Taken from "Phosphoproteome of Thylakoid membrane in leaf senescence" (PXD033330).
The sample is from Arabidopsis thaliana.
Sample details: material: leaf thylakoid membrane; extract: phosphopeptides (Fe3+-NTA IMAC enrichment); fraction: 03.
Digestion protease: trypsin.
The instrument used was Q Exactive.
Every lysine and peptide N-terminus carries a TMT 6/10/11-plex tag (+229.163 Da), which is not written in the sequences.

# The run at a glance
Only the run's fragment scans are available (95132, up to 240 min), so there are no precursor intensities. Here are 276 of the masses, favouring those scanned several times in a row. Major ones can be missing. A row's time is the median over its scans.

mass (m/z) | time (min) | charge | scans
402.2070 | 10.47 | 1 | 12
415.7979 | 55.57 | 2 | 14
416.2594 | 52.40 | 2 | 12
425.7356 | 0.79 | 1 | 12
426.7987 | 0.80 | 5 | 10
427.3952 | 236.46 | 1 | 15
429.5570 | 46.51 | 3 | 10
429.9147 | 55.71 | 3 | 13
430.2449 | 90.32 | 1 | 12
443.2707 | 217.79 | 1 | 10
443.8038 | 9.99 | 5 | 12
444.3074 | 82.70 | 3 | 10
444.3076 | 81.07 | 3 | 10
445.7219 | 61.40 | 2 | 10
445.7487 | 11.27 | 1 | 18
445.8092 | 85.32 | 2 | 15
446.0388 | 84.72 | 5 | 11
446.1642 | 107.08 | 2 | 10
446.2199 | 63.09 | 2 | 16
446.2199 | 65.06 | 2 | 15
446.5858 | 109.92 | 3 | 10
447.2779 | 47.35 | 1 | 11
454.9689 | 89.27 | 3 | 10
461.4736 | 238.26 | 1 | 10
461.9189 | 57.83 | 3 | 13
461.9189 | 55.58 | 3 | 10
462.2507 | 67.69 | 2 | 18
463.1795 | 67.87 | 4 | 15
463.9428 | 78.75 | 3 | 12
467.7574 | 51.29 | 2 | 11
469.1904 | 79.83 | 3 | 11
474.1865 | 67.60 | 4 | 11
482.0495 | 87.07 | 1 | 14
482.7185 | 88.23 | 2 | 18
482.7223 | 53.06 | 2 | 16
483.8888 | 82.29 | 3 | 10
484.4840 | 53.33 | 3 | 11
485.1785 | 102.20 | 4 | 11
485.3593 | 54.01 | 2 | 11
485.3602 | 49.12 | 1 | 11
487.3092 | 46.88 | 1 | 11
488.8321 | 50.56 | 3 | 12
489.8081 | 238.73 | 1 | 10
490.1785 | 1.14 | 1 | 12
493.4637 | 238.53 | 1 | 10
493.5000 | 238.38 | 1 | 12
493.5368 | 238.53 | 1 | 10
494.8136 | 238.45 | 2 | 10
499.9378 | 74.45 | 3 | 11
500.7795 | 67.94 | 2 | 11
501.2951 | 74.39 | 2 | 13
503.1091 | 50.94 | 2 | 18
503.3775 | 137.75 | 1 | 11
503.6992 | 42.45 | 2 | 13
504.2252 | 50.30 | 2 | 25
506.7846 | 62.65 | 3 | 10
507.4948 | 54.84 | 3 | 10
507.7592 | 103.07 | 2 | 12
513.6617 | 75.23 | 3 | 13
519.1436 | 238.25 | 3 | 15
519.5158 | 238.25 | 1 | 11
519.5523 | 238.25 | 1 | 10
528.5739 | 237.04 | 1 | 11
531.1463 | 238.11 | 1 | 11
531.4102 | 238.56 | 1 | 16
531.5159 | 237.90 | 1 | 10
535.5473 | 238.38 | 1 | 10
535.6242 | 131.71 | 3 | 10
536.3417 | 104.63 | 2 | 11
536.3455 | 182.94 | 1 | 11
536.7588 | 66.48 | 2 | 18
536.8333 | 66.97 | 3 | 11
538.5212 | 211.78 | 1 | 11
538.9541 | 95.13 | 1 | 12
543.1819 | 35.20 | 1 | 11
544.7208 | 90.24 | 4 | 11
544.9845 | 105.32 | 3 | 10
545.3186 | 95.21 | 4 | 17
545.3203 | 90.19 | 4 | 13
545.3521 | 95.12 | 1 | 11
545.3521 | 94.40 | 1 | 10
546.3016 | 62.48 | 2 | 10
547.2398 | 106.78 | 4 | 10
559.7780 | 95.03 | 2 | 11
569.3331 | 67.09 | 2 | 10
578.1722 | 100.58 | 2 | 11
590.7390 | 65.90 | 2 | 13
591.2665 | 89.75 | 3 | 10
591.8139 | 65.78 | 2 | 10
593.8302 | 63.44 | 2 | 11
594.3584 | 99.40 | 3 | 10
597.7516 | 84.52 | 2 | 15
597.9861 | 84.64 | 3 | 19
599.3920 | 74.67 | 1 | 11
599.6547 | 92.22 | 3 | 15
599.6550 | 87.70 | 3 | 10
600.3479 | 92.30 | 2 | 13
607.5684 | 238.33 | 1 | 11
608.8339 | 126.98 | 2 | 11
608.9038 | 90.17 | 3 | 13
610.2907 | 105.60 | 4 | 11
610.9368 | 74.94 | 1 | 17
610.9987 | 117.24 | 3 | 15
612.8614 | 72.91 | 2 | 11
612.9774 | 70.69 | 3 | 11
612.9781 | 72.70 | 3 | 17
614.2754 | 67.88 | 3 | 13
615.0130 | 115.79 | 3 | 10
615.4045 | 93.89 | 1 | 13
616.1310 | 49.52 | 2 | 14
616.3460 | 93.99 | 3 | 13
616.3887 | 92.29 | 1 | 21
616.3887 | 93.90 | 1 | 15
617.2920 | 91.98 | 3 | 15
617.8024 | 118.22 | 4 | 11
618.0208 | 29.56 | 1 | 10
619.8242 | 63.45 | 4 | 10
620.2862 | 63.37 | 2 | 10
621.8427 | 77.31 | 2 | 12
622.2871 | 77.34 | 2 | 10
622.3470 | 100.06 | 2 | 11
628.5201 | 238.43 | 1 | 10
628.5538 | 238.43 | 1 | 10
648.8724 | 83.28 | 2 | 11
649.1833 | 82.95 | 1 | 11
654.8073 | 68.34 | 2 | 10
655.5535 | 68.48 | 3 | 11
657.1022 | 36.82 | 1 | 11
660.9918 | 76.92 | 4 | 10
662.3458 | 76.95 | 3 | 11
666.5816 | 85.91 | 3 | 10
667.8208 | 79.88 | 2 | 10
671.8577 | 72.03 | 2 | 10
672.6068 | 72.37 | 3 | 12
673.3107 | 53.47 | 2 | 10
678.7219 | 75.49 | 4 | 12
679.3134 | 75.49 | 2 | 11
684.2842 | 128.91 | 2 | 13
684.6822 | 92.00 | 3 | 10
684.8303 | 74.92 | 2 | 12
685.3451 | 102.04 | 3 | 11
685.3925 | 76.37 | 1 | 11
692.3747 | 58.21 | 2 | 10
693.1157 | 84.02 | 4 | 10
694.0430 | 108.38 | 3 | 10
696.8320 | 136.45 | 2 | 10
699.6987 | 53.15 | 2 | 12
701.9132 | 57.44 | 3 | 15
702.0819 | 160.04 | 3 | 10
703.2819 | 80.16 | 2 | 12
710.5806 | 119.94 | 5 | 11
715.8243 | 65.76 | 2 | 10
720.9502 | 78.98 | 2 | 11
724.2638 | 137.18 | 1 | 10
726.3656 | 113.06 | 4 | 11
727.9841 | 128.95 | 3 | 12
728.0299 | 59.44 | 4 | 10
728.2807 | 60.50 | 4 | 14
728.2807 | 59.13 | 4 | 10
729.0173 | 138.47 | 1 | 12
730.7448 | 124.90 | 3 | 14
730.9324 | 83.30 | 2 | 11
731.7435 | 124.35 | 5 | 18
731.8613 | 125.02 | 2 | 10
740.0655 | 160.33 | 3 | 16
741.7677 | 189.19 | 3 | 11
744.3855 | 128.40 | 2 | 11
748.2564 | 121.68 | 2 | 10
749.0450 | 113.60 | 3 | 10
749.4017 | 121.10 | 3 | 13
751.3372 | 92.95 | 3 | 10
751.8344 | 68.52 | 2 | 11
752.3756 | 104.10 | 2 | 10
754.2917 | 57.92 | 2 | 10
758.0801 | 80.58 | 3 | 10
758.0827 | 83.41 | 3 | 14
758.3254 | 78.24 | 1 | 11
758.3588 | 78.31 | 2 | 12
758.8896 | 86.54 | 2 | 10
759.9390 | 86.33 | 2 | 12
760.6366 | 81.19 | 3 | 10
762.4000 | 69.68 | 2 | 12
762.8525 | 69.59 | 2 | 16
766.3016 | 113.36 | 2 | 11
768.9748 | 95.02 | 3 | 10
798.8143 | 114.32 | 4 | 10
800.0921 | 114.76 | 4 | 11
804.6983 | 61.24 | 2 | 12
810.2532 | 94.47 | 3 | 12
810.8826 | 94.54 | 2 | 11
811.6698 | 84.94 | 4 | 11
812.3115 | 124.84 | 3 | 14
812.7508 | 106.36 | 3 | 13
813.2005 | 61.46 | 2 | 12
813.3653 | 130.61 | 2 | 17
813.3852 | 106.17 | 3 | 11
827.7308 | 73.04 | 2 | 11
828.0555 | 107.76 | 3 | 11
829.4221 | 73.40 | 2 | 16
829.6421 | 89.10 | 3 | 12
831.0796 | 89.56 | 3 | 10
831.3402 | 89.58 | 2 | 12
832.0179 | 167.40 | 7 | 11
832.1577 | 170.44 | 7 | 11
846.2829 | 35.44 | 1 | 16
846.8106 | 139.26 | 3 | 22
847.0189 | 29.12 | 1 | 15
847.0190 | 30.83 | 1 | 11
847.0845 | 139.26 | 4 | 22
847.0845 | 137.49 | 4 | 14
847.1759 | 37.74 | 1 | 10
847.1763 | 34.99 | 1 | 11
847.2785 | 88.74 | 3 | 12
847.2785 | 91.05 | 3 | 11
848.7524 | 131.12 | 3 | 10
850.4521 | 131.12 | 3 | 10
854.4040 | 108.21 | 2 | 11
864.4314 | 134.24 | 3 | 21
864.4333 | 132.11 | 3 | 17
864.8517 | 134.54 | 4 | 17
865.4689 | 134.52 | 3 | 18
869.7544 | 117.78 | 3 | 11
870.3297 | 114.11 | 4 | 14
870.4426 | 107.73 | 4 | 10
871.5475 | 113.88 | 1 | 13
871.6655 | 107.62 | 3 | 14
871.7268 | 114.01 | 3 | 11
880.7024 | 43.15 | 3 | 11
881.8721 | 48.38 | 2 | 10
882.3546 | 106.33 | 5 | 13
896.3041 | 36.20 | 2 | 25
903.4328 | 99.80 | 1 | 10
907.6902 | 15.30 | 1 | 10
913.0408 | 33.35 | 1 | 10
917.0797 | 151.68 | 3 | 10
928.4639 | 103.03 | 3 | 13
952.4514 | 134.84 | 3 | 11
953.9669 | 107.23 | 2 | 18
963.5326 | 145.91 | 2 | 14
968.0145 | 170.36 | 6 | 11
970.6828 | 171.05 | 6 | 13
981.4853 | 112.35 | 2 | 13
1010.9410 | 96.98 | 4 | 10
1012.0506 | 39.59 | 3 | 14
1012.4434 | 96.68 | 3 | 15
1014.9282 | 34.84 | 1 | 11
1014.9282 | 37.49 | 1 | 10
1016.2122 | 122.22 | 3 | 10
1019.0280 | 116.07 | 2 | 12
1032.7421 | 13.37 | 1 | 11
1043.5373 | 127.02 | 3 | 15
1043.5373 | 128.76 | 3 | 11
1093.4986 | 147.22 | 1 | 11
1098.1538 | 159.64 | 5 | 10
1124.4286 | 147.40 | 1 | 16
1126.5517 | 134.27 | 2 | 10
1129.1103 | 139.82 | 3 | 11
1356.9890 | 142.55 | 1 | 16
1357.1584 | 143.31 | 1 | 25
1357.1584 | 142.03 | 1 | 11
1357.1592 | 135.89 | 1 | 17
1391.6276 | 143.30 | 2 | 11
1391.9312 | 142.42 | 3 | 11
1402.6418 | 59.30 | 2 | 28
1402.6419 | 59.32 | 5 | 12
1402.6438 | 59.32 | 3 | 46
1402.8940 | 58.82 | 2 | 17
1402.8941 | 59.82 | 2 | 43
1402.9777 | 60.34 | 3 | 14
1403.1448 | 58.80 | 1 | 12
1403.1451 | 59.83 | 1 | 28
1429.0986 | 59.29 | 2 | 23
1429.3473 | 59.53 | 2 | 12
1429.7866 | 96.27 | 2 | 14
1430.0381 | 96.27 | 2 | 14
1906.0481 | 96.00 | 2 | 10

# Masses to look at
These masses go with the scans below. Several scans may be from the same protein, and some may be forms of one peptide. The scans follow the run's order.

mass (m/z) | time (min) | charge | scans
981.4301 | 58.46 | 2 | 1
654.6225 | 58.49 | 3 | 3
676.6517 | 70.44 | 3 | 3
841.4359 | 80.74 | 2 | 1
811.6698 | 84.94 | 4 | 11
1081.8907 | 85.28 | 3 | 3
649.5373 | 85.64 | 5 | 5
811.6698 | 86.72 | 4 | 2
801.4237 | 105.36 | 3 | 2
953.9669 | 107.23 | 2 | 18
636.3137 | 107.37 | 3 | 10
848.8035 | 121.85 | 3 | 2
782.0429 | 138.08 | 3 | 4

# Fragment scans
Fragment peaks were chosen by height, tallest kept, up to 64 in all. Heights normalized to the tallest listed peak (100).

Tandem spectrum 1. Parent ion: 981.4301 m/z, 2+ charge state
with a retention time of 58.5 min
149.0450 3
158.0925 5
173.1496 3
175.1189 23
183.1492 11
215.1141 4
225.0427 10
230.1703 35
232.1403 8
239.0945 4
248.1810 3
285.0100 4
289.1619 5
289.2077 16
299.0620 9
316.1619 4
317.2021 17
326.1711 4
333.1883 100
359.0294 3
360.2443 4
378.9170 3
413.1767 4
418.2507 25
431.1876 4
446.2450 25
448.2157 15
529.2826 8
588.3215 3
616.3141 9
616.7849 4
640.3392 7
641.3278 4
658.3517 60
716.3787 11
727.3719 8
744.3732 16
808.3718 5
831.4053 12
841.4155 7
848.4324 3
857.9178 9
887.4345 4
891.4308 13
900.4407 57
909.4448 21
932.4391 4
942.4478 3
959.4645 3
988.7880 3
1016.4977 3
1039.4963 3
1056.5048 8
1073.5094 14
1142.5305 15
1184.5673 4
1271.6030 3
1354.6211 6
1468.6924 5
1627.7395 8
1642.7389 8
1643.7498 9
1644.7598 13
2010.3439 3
Peptide candidates:
* SEM[Oxidation]SQSQNS[Phospho]PIDTGR (prob. 0.99)
Peak assignments: 333.1883 -> y3, 658.3517 -> y6, 230.1703 -> cleaved tag, 418.2507 -> a2, 446.2450 -> b2, 175.1189 -> y1, 317.2021 -> b1, 744.3732 -> b5-CH4SO, 289.2077 -> a1, 448.2157 -> y4, 1073.5094 -> b8-CH4SO, 831.4053 -> b6-CH4SO, 616.3141 -> b4-CH4SO, 232.1403 -> y2, 727.3719 -> y7-H3PO4, 1056.5048 -> y10-H3PO4, 529.2826 -> b3-CH4SO, 640.3392 -> y6-H2O, 841.4155 -> y8-H3PO4, 158.0925 -> y1-NH3, 808.3718 -> b5, 316.1619 -> y3-NH3, 641.3278 -> y6-NH3, 1184.5673 -> y11-H3PO4, 215.1141 -> y2-NH3, 326.1711 -> int PID, 413.1767 -> y7²⁺, 932.4391 -> p-H3PO4²⁺, 431.1876 -> y4-NH3, 959.4645 -> b7-CH4SO, 1271.6030 -> y12-H3PO4

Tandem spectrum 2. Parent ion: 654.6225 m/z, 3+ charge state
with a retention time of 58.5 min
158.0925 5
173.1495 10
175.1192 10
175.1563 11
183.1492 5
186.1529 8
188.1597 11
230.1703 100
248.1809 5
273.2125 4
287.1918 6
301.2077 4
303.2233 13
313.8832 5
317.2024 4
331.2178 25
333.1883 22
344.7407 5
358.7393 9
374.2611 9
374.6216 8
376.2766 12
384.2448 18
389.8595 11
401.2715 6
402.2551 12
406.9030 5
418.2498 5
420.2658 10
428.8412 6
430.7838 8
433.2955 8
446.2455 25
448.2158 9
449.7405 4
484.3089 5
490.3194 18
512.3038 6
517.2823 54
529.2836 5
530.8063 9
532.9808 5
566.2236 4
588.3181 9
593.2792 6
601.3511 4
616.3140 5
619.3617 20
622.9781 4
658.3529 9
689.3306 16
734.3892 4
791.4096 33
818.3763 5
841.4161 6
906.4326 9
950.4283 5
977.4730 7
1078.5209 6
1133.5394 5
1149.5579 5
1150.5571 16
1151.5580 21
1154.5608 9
The same neutral mass as scan 1, at another charge and at about the same time. The peaks in common include that scan's b1, b2, y1, y3, y4 and y6.
Peptide candidates:
* SEM[Oxidation]SQSQNS[Phospho]PIDTGR (prob. 0.85)
Peak assignments: 230.1703 -> cleaved tag, 446.2455 -> b2, 333.1883 -> y3, 175.1192 -> y1, 448.2158 -> y4, 658.3529 -> y6, 841.4161 -> y8-H3PO4, 593.2792 -> b3, 616.3140 -> b4-CH4SO, 158.0925 -> y1-NH3, 529.2836 -> b3-CH4SO, 418.2498 -> a2, 317.2024 -> b1
Probably mixed in: TADGDEGGK, 2+, precursor 654.35. Ions: 376.2766 -> y1, 402.2551 -> b2, 433.2955 -> y2, 490.3194 -> y3, 517.2823 -> b3, 619.3617 -> y4, 689.3306 -> b5, 734.3892 -> y5, 791.4096 -> y6, 818.3763 -> b6, 906.4326 -> y7, 977.4730 -> y8

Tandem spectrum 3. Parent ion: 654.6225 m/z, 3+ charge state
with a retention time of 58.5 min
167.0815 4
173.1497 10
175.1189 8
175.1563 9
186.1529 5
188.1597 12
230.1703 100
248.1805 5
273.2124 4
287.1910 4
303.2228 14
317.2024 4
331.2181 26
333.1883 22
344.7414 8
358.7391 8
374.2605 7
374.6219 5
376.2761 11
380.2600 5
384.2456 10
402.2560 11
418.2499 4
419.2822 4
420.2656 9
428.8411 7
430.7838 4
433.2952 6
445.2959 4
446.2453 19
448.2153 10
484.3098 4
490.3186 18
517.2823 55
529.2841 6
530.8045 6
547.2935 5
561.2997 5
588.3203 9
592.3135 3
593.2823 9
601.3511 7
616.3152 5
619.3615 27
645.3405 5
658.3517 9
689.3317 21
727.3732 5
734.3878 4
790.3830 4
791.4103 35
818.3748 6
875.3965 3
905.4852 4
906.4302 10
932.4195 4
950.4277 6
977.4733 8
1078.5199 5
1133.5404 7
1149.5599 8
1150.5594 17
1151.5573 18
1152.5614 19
Same precursor as scan 2 and at about the same time. Shared peaks include scan 2's b1, b2, b3, y1, y3, y4 and y6.
Peptide candidates:
* SEM[Oxidation]SQSQNS[Phospho]PIDTGR (prob. 0.85)
Peak assignments: 230.1703 -> cleaved tag, 333.1883 -> y3, 446.2453 -> b2, 448.2153 -> y4, 658.3517 -> y6, 593.2823 -> b3, 175.1189 -> y1, 529.2841 -> b3-CH4SO, 727.3732 -> y7-H3PO4, 616.3152 -> b4-CH4SO, 561.2997 -> y5, 418.2499 -> a2, 317.2024 -> b1
Probably mixed in: TADGDEGGK, 2+, precursor 654.35. Ions: 376.2761 -> y1, 402.2560 -> b2, 433.2952 -> y2, 490.3186 -> y3, 517.2823 -> b3, 619.3615 -> y4, 689.3317 -> b5, 734.3878 -> y5, 791.4103 -> y6, 818.3748 -> b6, 875.3965 -> b7, 932.4195 -> b8, 977.4733 -> y8

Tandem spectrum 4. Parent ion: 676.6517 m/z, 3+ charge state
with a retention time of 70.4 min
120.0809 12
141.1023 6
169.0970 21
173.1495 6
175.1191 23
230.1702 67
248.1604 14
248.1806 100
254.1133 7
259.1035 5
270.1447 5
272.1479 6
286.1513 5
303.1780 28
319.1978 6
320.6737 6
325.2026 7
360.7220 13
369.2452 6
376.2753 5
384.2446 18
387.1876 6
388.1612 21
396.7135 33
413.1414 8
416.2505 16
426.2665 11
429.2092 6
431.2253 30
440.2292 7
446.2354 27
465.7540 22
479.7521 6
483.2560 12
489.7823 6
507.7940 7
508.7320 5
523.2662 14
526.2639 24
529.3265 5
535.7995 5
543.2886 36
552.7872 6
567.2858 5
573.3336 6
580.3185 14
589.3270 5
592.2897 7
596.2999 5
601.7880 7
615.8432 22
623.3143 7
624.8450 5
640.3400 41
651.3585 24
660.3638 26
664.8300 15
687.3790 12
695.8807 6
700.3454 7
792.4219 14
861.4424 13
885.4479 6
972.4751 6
Peptide candidates:
* RGFSDS[Phospho]PSSSAPPPSSR (prob. 0.99)
Peak assignments: 230.1702 -> cleaved tag, 640.3400 -> y6, 543.2886 -> y5, 396.7135 -> b5²⁺, 431.2253 -> b6-H3PO4²⁺, 446.2354 -> y4, 660.3638 -> b4-NH3, 526.2639 -> y5-NH3, 175.1191 -> y1, 523.2662 -> b8-H3PO4²⁺, 792.4219 -> b5, 861.4424 -> b6-H3PO4, 120.0809 -> Imm-F, 426.2665 -> b2-NH3, 623.3143 -> y6-NH3, 429.2092 -> y4-NH3, 573.3336 -> b3-NH3, 272.1479 -> y5²⁺, 320.6737 -> y6²⁺, 972.4751 -> y10, 885.4479 -> y9, 479.7521 -> b7-H3PO4²⁺

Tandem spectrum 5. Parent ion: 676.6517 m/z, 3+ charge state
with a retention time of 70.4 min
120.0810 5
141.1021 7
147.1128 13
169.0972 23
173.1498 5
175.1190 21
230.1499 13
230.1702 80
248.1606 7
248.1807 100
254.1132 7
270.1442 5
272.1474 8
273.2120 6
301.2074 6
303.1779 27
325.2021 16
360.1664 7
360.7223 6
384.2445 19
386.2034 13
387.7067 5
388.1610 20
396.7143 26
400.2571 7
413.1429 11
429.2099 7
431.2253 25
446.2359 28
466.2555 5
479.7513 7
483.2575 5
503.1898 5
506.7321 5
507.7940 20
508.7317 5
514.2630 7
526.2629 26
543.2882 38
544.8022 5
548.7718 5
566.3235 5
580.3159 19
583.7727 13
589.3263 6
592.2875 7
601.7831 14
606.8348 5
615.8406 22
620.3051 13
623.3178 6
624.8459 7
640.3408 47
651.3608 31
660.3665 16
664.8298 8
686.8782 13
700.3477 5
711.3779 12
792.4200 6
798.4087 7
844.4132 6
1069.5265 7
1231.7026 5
Same precursor as scan 4 and at about the same time. Recurring here: scan 4's b5, b5²⁺, y1, y4, y5, y5²⁺ and y6.
Peptide candidates:
* RGFSDS[Phospho]PSSSAPPPSSR (prob. 0.99)
Peak assignments: 230.1702 -> cleaved tag, 640.3408 -> y6, 543.2882 -> y5, 446.2359 -> y4, 396.7143 -> b5²⁺, 526.2629 -> y5-NH3, 431.2253 -> b6-H3PO4²⁺, 175.1190 -> y1, 660.3665 -> b4-NH3, 711.3779 -> y7, 272.1474 -> y5²⁺, 429.2099 -> y4-NH3, 798.4087 -> y8, 1069.5265 -> y11, 479.7513 -> b7-H3PO4²⁺, 792.4200 -> b5, 623.3178 -> y6-NH3, 120.0810 -> Imm-F, 387.7067 -> b5-H2O²⁺

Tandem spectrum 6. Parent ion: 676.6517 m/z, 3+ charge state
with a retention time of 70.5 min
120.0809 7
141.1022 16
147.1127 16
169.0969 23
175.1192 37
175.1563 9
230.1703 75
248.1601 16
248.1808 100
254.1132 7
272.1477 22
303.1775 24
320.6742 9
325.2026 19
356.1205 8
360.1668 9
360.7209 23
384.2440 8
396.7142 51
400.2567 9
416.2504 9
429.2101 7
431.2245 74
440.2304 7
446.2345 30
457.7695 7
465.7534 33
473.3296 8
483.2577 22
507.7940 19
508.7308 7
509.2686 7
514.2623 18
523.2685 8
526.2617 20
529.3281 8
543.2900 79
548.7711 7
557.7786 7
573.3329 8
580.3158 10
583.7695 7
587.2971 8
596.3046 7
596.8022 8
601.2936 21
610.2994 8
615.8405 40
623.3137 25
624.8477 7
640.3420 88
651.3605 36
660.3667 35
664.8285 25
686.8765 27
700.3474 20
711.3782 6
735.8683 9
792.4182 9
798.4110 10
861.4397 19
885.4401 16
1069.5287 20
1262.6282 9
The same precursor as scan 4 and at about the same time. Recurring here: that scan's b5²⁺, y1, y4, y5, y5²⁺, y6, y6²⁺ and y9.
Peptide candidates:
* RGFSDS[Phospho]PSSSAPPPSSR (prob. 0.99)
Peak assignments: 640.3420 -> y6, 543.2900 -> y5, 230.1703 -> cleaved tag, 431.2245 -> b6-H3PO4²⁺, 396.7142 -> b5²⁺, 175.1192 -> y1, 660.3667 -> b4-NH3, 446.2345 -> y4, 623.3137 -> y6-NH3, 169.0969 -> int AP, 272.1477 -> y5²⁺, 1069.5287 -> y11, 526.2617 -> y5-NH3, 861.4397 -> b6-H3PO4, 885.4401 -> y9, 141.1022 -> int AP-CO, 798.4110 -> y8, 792.4182 -> b5, 320.6742 -> y6²⁺, 610.2994 -> b10-H3PO4²⁺, 573.3329 -> b3-NH3, 523.2685 -> b8-H3PO4²⁺, 120.0809 -> Imm-F, 429.2101 -> y4-NH3, 711.3782 -> y7

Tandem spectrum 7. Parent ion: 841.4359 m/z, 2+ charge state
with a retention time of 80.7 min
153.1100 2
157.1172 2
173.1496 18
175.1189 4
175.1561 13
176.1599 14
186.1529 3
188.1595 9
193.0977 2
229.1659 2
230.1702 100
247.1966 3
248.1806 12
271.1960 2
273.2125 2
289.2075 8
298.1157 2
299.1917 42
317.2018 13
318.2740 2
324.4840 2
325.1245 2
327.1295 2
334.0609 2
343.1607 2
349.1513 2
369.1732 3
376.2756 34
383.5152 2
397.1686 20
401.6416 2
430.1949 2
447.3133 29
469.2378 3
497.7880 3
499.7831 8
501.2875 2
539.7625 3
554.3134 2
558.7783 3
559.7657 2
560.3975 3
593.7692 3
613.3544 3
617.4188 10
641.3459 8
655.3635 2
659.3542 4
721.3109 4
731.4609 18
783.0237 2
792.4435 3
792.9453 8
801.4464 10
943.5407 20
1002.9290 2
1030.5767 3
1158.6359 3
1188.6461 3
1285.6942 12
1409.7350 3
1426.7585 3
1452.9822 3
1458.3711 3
Peptide candidates:
* S[Phospho]PSASPDNGIAK (prob. 0.99)
Peak assignments: 230.1702 -> cleaved tag, 376.2756 -> y1, 447.3133 -> y2, 397.1686 -> b1, 943.5407 -> y7, 731.4609 -> y5, 1285.6942 -> y11, 617.4188 -> y4, 641.3459 -> b5-H3PO4, 721.3109 -> b5-H2O, 1030.5767 -> y8, 560.3975 -> y3, 792.4435 -> p-H3PO4²⁺, 369.1732 -> a1, 1188.6461 -> y10, 554.3134 -> b4-H3PO4, 343.1607 -> int PSAS, 327.1295 -> int PDN

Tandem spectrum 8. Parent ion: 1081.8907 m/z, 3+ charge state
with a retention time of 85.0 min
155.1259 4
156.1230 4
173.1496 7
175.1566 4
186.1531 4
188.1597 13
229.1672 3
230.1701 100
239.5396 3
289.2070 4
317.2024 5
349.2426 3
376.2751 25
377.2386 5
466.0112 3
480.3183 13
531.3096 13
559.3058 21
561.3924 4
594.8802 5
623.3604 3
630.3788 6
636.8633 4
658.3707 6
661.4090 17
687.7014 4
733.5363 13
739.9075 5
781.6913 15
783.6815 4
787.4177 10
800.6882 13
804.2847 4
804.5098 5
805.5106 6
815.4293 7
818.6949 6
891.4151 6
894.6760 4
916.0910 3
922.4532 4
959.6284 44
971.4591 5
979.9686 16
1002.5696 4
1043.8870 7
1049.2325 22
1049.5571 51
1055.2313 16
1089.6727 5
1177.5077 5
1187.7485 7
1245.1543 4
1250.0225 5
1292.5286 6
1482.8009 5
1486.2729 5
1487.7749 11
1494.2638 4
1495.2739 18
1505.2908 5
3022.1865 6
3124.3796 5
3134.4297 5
Peptide candidates:
* SNQVEEKS[Phospho]EGEGEDVEPEKK (prob. 0.90)
Peak assignments: 230.1701 -> cleaved tag, 959.6284 -> y4, 376.2751 -> y1, 1049.2325 -> p-H3PO4³⁺, 559.3058 -> b3, 979.9686 -> b14-H3PO4²⁺, 480.3183 -> y4²⁺, 531.3096 -> a3, 733.5363 -> y2, 787.4177 -> b5, 1187.7485 -> y6, 630.3788 -> a4, 658.3707 -> b4, 317.2024 -> b1, 971.4591 -> b13²⁺, 922.4532 -> b13-H3PO4²⁺, 289.2070 -> a1

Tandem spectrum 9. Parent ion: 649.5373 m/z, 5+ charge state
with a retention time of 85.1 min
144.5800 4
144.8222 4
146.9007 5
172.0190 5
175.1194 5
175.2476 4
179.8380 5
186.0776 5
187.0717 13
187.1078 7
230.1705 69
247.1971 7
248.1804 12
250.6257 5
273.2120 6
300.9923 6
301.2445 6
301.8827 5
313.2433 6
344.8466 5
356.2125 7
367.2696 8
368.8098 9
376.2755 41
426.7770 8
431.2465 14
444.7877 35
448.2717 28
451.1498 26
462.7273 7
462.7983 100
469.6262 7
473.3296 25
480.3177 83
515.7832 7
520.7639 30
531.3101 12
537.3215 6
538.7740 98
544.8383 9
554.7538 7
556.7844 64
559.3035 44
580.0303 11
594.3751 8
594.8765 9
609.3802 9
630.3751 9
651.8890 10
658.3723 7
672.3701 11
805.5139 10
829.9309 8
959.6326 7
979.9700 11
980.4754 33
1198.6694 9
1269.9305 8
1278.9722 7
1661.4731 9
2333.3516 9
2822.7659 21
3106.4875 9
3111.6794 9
Same neutral mass as scan 8, at another charge and at about the same time. The peaks in common include scan 8's b3, b4, y1, y4 and y4²⁺.
Peptide candidates:
* SNQVEEKS[Phospho]EGEGEDVEPEKK (prob. 0.90)
Peak assignments: 480.3177 -> y4²⁺, 230.1705 -> cleaved tag, 559.3035 -> b3, 376.2755 -> y1, 431.2465 -> b2, 531.3101 -> a3, 979.9700 -> b14-H3PO4²⁺, 651.8890 -> y7²⁺, 594.8765 -> y6²⁺ 13C, 544.8383 -> y5²⁺, 630.3751 -> a4, 594.3751 -> y6²⁺, 367.2696 -> y2²⁺, 658.3723 -> b4, 959.6326 -> y4

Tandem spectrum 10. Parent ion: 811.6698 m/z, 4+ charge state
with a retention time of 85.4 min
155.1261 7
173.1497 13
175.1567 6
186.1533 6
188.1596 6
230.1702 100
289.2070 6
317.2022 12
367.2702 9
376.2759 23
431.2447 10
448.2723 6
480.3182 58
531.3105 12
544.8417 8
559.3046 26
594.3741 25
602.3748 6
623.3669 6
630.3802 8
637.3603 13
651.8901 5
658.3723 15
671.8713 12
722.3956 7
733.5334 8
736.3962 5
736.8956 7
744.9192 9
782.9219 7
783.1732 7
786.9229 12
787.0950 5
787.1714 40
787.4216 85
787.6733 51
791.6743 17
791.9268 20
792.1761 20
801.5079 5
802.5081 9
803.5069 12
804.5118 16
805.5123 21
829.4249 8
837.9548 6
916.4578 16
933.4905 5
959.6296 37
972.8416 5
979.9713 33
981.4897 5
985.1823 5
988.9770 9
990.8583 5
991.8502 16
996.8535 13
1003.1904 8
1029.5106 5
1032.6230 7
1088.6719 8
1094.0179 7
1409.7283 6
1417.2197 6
The same neutral mass as scan 9, in a different charge state and at about the same time. Recurring here: scan 9's b4, y1, y2²⁺, y4, y4²⁺, y5²⁺, y6²⁺ and y7²⁺.
Peptide candidates:
* SNQVEEKS[Phospho]EGEGEDVEPEKK (prob. 0.99)
Peak assignments: 230.1702 -> cleaved tag, 787.4216 -> b5, 480.3182 -> y4²⁺, 787.1714 -> p-H3PO4⁴⁺, 959.6296 -> y4, 979.9713 -> b14-H3PO4²⁺, 559.3046 -> b3, 594.3741 -> y6²⁺, 376.2759 -> y1, 916.4578 -> b6, 658.3723 -> b4, 637.3603 -> b7²⁺, 317.2022 -> b1, 671.8713 -> b8-H3PO4²⁺, 531.3105 -> a3, 431.2447 -> b2, 367.2702 -> y2²⁺, 744.9192 -> y9²⁺, 733.5334 -> y2, 829.4249 -> b11-H3PO4²⁺, 1088.6719 -> y5, 544.8417 -> y5²⁺, 630.3802 -> a4, 736.8956 -> b9-H3PO4²⁺ 13C, 1094.0179 -> b16-H3PO4²⁺, 837.9548 -> y11²⁺, 289.2070 -> a1, 1029.5106 -> b15-H3PO4²⁺, 651.8901 -> y7²⁺, 736.3962 -> b9-H3PO4²⁺

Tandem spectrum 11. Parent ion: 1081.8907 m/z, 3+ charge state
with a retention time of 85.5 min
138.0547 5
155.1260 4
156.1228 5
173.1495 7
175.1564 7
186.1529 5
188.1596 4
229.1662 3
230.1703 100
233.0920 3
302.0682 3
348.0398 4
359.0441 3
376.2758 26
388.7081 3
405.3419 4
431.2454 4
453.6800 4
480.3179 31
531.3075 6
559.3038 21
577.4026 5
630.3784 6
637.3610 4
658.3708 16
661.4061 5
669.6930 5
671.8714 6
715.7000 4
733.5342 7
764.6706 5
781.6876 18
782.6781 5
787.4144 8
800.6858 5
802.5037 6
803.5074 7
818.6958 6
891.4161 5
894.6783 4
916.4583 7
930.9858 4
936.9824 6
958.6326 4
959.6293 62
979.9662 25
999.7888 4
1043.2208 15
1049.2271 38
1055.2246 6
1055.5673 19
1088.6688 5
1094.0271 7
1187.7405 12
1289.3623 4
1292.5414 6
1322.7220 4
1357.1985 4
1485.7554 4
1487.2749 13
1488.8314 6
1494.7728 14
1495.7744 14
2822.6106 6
The same precursor as scan 8. Recurring here: scan 8's b3, b4, b5, y1, y2, y4, y4²⁺ and y6.
Peptide candidates:
* SNQVEEKS[Phospho]EGEGEDVEPEKK (prob. 0.99)
Peak assignments: 230.1703 -> cleaved tag, 959.6293 -> y4, 1049.2271 -> p-H3PO4³⁺, 480.3179 -> y4²⁺, 376.2758 -> y1, 979.9662 -> b14-H3PO4²⁺, 559.3038 -> b3, 658.3708 -> b4, 1187.7405 -> y6, 787.4144 -> b5, 733.5342 -> y2, 916.4583 -> b6, 1094.0271 -> b16-H3PO4²⁺, 630.3784 -> a4, 1488.8314 -> y9, 531.3075 -> a3, 936.9824 -> y13-H3PO4²⁺, 671.8714 -> b8-H3PO4²⁺, 1088.6688 -> y5, 637.3610 -> b7²⁺, 431.2454 -> b2

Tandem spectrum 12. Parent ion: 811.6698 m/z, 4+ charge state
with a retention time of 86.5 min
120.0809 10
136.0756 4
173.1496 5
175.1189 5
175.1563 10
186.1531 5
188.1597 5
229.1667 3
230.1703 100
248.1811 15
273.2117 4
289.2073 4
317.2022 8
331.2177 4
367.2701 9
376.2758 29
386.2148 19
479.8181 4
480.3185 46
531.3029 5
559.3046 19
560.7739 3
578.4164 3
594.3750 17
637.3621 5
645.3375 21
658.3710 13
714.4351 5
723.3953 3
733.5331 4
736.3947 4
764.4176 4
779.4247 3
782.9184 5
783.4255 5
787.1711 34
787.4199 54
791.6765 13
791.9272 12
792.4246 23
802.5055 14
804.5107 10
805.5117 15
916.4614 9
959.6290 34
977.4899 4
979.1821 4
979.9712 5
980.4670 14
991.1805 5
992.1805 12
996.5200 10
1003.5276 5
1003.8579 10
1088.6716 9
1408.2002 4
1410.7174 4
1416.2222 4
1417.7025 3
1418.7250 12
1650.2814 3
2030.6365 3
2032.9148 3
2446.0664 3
The same precursor as scan 10. The peaks in common include that scan's b7²⁺, y1, y2, y2²⁺, y4, y4²⁺, y5 and y6²⁺.
Peptide candidates:
* SNQVEEKS[Phospho]EGEGEDVEPEKK (prob. 0.99)
Peak assignments: 230.1703 -> cleaved tag, 787.4199 -> b5, 480.3185 -> y4²⁺, 787.1711 -> p-H3PO4⁴⁺, 959.6290 -> y4, 376.2758 -> y1, 559.3046 -> b3, 594.3750 -> y6²⁺, 658.3710 -> b4, 916.4614 -> b6, 1088.6716 -> y5, 367.2701 -> y2²⁺, 317.2022 -> b1, 979.9712 -> b14-H3PO4²⁺, 637.3621 -> b7²⁺, 736.3947 -> b9-H3PO4²⁺, 733.5331 -> y2, 289.2073 -> a1

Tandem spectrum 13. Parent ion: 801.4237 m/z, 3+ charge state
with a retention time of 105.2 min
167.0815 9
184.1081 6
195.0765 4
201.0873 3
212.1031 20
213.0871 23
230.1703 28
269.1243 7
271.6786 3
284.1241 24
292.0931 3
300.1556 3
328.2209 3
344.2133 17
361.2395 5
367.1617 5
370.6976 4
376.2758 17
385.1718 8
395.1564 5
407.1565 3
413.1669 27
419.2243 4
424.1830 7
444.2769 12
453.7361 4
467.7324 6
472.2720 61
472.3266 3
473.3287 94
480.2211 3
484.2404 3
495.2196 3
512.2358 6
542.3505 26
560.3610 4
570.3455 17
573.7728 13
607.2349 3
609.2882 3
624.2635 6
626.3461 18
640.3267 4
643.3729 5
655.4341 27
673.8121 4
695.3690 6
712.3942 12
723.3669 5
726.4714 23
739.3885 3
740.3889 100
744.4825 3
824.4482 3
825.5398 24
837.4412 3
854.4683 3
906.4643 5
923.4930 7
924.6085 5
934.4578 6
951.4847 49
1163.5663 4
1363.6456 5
Peptide candidates:
* NLPGMPDPDAEVIALS[Phospho]PK (prob. 0.90)
Peak assignments: 473.3287 -> y2, 230.1703 -> cleaved tag, 655.4341 -> y4-H3PO4, 413.1669 -> int PDAE, 542.3505 -> y3-H3PO4, 284.1241 -> int PDA, 726.4714 -> y5-H3PO4, 376.2758 -> y1, 344.2133 -> b1, 512.2358 -> int PDAEV, 640.3267 -> y3, 824.4482 -> y5, 328.2209 -> y4-H3PO4²⁺, 300.1556 -> int AEV, 271.6786 -> y3-H3PO4²⁺

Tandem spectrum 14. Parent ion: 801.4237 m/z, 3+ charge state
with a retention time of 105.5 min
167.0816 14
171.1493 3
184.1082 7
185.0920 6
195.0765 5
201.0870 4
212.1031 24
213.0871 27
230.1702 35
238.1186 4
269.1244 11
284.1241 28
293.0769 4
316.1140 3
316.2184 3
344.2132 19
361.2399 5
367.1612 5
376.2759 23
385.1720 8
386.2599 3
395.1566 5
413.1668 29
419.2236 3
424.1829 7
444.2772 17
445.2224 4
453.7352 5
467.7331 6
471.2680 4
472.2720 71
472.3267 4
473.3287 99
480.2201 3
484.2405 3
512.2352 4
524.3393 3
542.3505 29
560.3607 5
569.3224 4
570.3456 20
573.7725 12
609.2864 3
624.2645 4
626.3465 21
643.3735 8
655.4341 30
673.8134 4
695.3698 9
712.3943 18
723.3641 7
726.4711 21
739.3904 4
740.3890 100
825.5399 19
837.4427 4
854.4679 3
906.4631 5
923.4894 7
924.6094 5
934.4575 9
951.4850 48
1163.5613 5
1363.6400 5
The same precursor as scan 13 and at about the same time. Recurring here: that scan's b1, y1 and y2.
Peptide candidates:
* NLPGMPDPDAEVIALS[Phospho]PK (prob. 0.90)
Peak assignments: 473.3287 -> y2, 230.1702 -> cleaved tag, 655.4341 -> y4-H3PO4, 542.3505 -> y3-H3PO4, 413.1668 -> int PDAE, 284.1241 -> int PDA, 376.2759 -> y1, 726.4711 -> y5-H3PO4, 344.2132 -> b1, 512.2352 -> int PDAEV, 316.1140 -> int DAE, 316.2184 -> a1

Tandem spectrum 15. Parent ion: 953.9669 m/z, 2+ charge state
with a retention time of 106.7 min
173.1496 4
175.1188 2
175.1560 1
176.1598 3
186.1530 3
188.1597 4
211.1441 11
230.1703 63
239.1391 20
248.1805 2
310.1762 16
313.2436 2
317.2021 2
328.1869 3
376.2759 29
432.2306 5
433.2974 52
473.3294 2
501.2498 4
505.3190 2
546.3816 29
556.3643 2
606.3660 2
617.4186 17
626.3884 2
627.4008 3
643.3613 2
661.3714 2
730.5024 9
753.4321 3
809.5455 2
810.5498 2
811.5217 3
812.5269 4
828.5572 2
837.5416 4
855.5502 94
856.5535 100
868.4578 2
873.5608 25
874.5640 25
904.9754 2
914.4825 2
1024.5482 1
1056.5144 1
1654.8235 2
Peptide candidates:
* SDS[Phospho]GINGVDFTEK (prob. 0.90)
Peak assignments: 230.1703 -> cleaved tag, 376.2759 -> y1, 432.2306 -> b2, 501.2498 -> b3-H3PO4, 753.4321 -> y4, 606.3660 -> y3, 904.9754 -> p-H3PO4²⁺, 868.4578 -> y5, 317.2021 -> b1, 505.3190 -> y2, 1024.5482 -> y7, 1056.5144 -> b9-H3PO4

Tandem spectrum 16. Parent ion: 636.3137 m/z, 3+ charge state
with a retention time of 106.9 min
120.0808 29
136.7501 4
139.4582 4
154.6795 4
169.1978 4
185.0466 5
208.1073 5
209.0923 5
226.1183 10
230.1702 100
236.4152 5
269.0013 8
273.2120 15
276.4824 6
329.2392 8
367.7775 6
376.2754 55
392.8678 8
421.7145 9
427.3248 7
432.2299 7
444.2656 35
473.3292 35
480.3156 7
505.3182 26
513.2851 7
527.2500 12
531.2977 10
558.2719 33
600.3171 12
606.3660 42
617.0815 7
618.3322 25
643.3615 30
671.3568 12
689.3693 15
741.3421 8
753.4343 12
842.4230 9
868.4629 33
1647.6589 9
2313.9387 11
The same neutral mass as scan 15, in a different charge state and at about the same time. Recurring here: scan 15's b2, y1, y2, y3, y4 and y5.
Peptide candidates:
* SDS[Phospho]GINGVDFTEK (prob. 0.98)
Peak assignments: 230.1702 -> cleaved tag, 376.2754 -> y1, 606.3660 -> y3, 558.2719 -> b4-H3PO4, 868.4629 -> y5, 120.0808 -> Imm-F, 505.3182 -> y2, 689.3693 -> y11-H3PO4²⁺, 753.4343 -> y4, 671.3568 -> b5-H3PO4, 842.4230 -> b7-H3PO4, 432.2299 -> b2

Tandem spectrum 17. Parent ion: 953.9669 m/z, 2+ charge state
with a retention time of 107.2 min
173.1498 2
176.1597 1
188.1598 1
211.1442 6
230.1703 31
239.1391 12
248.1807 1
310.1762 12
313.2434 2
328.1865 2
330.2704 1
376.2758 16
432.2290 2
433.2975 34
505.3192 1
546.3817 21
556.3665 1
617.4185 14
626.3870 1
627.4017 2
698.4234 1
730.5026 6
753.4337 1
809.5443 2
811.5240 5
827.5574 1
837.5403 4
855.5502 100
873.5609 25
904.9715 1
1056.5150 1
The same precursor as scan 15. The peaks in common include that scan's b2, y1, y2 and y4.
Peptide candidates:
* SDS[Phospho]GINGVDFTEK (prob. 0.85)
Peak assignments: 230.1703 -> cleaved tag, 376.2758 -> y1, 432.2290 -> b2, 753.4337 -> y4, 904.9715 -> p-H3PO4²⁺, 1056.5150 -> b9-H3PO4, 505.3192 -> y2

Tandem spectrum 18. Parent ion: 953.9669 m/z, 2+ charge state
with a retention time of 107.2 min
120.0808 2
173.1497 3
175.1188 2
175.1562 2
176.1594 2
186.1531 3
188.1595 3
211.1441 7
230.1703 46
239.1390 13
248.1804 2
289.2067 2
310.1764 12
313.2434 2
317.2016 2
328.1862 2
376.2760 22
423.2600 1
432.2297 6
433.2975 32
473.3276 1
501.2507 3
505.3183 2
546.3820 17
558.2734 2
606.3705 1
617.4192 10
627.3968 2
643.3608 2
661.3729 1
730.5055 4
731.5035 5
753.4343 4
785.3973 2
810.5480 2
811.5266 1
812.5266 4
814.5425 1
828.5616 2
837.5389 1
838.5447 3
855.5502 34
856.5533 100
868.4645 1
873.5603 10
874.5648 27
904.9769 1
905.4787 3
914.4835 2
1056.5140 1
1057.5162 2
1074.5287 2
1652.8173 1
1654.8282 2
Same precursor as scan 15. Shared peaks include that scan's b1, b2, y1, y2, y3, y4 and y5.
Peptide candidates:
* SDS[Phospho]GINGVDFTEK (prob. 0.90)
Peak assignments: 230.1703 -> cleaved tag, 376.2760 -> y1, 432.2297 -> b2, 753.4343 -> y4, 501.2507 -> b3-H3PO4, 905.4787 -> p-H3PO4²⁺ 13C, 558.2734 -> b4-H3PO4, 505.3183 -> y2, 317.2016 -> b1, 785.3973 -> b6-H3PO4, 289.2067 -> a1, 120.0808 -> Imm-F, 868.4645 -> y5, 904.9769 -> p-H3PO4²⁺, 1056.5140 -> b9-H3PO4, 606.3705 -> y3

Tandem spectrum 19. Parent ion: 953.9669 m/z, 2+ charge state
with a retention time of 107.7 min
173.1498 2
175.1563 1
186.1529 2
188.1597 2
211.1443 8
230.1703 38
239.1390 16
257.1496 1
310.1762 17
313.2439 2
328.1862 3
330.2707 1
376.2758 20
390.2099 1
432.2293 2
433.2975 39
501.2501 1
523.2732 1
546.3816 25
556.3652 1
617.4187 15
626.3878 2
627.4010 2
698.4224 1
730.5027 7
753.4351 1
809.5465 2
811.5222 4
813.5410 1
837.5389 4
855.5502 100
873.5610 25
The same precursor as scan 15. Recurring here: that scan's b2, y1 and y4.
Peptide candidates:
* SDS[Phospho]GINGVDFTEK (prob. 0.85)
Peak assignments: 230.1703 -> cleaved tag, 376.2758 -> y1, 432.2293 -> b2, 501.2501 -> b3-H3PO4, 753.4351 -> y4

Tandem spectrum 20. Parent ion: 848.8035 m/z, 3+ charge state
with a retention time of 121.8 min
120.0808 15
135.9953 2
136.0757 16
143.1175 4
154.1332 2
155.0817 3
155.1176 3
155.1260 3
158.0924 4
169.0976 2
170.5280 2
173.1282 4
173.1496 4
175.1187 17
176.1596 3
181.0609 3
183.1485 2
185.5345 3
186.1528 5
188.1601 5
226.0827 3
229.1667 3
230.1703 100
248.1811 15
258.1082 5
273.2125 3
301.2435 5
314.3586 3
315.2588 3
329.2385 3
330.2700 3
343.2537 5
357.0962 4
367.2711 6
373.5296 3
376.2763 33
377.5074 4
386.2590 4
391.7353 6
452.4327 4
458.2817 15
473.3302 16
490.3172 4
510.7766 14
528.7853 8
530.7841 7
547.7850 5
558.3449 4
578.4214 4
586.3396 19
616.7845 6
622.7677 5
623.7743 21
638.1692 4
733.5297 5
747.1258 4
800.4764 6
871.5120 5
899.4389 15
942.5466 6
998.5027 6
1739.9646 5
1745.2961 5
Peptide candidates:
* VEQITAALQTGTS[Phospho]SDKK (prob. 0.30)
* VEQITAALQTGTSS[Phospho]DKK (prob. 0.25)
* VEQITAALQTGT[Phospho]SSDKK (prob. 0.25)
* VEQITAALQT[Phospho]GTSSDKK (prob. 0.20)
These differ only in where the modification sits.
Peak assignments (best match): 230.1703 -> cleaved tag, 376.2763 -> y1, 586.3396 -> b3, 458.2817 -> b2, 367.2711 -> y2²⁺, 942.5466 -> b7, 800.4764 -> b5, 871.5120 -> b6, 733.5297 -> y2, 301.2435 -> a1, 558.3449 -> a3, 329.2385 -> b1

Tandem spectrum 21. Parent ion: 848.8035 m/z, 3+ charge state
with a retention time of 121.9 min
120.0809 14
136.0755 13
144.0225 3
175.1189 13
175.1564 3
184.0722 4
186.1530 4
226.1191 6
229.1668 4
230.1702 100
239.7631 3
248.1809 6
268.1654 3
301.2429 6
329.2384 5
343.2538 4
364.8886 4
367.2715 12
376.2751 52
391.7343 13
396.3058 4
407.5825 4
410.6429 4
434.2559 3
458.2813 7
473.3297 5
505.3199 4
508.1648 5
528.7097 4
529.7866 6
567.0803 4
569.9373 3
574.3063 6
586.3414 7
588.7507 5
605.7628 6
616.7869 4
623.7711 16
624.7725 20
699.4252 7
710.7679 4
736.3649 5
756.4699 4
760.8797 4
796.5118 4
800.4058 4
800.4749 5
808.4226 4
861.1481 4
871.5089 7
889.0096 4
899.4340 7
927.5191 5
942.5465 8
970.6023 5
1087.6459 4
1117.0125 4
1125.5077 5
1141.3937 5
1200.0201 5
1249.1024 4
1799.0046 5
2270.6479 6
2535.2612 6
Peptide candidates:
* VEQITAALQTGTSS[Phospho]DKK (prob. 0.30)
* VEQITAALQTGTS[Phospho]SDKK (prob. 0.25)
* VEQITAALQTGT[Phospho]SSDKK (prob. 0.20)
* VEQITAALQT[Phospho]GTSSDKK (prob. 0.20)
These differ only in where the modification sits.
Peak assignments (best match): 230.1702 -> cleaved tag, 376.2751 -> y1, 367.2715 -> y2²⁺, 942.5465 -> b7, 458.2813 -> b2, 699.4252 -> b4, 586.3414 -> b3, 871.5089 -> b6, 301.2429 -> a1, 800.4749 -> b5, 329.2384 -> b1

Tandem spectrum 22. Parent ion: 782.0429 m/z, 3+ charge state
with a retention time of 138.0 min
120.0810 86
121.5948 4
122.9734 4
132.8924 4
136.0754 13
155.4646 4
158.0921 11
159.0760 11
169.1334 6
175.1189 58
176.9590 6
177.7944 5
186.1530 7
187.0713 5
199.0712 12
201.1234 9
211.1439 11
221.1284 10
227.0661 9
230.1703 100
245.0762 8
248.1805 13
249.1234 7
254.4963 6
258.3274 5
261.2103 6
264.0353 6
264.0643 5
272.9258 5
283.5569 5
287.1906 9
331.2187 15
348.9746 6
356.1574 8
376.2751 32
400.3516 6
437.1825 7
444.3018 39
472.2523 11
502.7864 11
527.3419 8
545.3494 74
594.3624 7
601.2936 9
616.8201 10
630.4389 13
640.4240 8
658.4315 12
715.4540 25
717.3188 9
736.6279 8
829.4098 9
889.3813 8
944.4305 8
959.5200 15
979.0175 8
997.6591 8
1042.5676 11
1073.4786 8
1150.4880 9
Peptide candidates:
* TLTIGEDTFEDLDEVM[Oxidation]DR (prob. 0.90)
Peak assignments: 230.1703 -> cleaved tag, 120.0810 -> Imm-F, 545.3494 -> b3, 175.1189 -> y1, 444.3018 -> b2, 715.4540 -> b5, 959.5200 -> b7, 331.2187 -> b1, 630.4389 -> a4, 658.4315 -> b4, 472.2523 -> y4-CH4SO, 1042.5676 -> b8-H2O, 159.0760 -> int GE-CO, 158.0921 -> y1-NH3, 221.1284 -> int TF-CO, 227.0661 -> int ED-H2O, 601.2936 -> y5-CH4SO, 829.4098 -> y7-CH4SO, 527.3419 -> b3-H2O, 245.0762 -> int ED, 944.4305 -> y8-CH4SO, 1073.4786 -> y9-CH4SO, 640.4240 -> b4-H2O, 249.1234 -> int TF, 437.1825 -> y3, 187.0713 -> int GE

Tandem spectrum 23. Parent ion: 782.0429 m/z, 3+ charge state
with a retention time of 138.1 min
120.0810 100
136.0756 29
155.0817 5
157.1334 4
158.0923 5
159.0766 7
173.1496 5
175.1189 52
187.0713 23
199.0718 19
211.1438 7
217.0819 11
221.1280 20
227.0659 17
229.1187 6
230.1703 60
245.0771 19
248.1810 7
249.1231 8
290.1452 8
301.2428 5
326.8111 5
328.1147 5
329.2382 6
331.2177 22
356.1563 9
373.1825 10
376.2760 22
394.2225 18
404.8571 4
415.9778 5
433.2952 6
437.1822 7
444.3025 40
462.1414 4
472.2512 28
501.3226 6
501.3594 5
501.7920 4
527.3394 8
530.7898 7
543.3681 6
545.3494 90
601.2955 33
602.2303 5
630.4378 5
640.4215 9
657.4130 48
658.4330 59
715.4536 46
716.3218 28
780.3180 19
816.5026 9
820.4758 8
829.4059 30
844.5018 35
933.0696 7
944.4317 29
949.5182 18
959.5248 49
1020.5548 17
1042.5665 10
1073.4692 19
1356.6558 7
Same precursor as scan 22 and at about the same time. Shared peaks include that scan's b1, b2, b3, b4, b5, b7, y1 and y3.
Peptide candidates:
* TLTIGEDTFEDLDEVM[Oxidation]DR (prob. 0.99)
Peak assignments: 120.0810 -> Imm-F, 545.3494 -> b3, 230.1703 -> cleaved tag, 658.4330 -> b4, 175.1189 -> y1, 959.5248 -> b7, 715.4536 -> b5, 444.3025 -> b2, 844.5018 -> b6, 601.2955 -> y5-CH4SO, 829.4059 -> y7-CH4SO, 944.4317 -> y8-CH4SO, 716.3218 -> y6-CH4SO, 472.2512 -> y4-CH4SO, 187.0713 -> int GE, 331.2177 -> b1, 221.1280 -> int TF-CO, 1073.4692 -> y9-CH4SO, 780.3180 -> y6, 199.0718 -> int DT-H2O, 245.0771 -> int ED, 227.0659 -> int ED-H2O, 217.0819 -> int DT, 373.1825 -> y3-CH4SO, 1042.5665 -> b8-H2O, 640.4215 -> b4-H2O, 816.5026 -> a6, 527.3394 -> b3-H2O, 290.1452 -> y2, 249.1231 -> int TF, 159.0766 -> int GE-CO, 437.1822 -> y3, 229.1187 -> int DL, 630.4378 -> a4, 158.0923 -> y1-NH3

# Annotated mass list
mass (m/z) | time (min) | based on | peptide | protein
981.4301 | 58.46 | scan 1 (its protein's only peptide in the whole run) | SEM[Oxidation]SQSQNS[Phospho]PIDTGR | ESP4 (rests on one peptide)
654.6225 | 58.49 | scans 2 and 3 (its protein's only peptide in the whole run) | SEM[Oxidation]SQSQNS[Phospho]PIDTGR | ESP4 (rests on one peptide)
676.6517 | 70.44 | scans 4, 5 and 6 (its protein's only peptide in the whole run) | RGFSDS[Phospho]PSSSAPPPSSR | At3g20650 (rests on one peptide)
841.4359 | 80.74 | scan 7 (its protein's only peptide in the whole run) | S[Phospho]PSASPDNGIAK | KEG (rests on one peptide)
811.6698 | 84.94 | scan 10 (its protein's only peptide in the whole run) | SNQVEEKS[Phospho]EGEGEDVEPEKK | PHOX3 (rests on one peptide)
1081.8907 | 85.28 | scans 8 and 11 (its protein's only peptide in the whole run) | SNQVEEKS[Phospho]EGEGEDVEPEKK | PHOX3 (rests on one peptide)
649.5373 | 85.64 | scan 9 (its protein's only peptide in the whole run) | SNQVEEKS[Phospho]EGEGEDVEPEKK | PHOX3 (rests on one peptide)
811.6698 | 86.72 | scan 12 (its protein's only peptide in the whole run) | SNQVEEKS[Phospho]EGEGEDVEPEKK | PHOX3 (rests on one peptide)
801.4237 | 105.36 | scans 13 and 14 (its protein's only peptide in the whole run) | NLPGMPDPDAEVIALS[Phospho]PK | ENY (rests on one peptide)
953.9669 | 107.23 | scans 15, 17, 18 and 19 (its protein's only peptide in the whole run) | SDS[Phospho]GINGVDFTEK | RFS5 (rests on one peptide)
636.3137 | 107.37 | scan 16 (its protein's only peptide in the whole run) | SDS[Phospho]GINGVDFTEK | RFS5 (rests on one peptide)
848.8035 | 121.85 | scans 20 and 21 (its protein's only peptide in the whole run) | VEQITAALQTGTSS[Phospho]DKK (site uncertain) | BCA1 (rests on one peptide)
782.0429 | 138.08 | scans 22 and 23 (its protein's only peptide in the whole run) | TLTIGEDTFEDLDEVM[Oxidation]DR | SPT6 (rests on one peptide)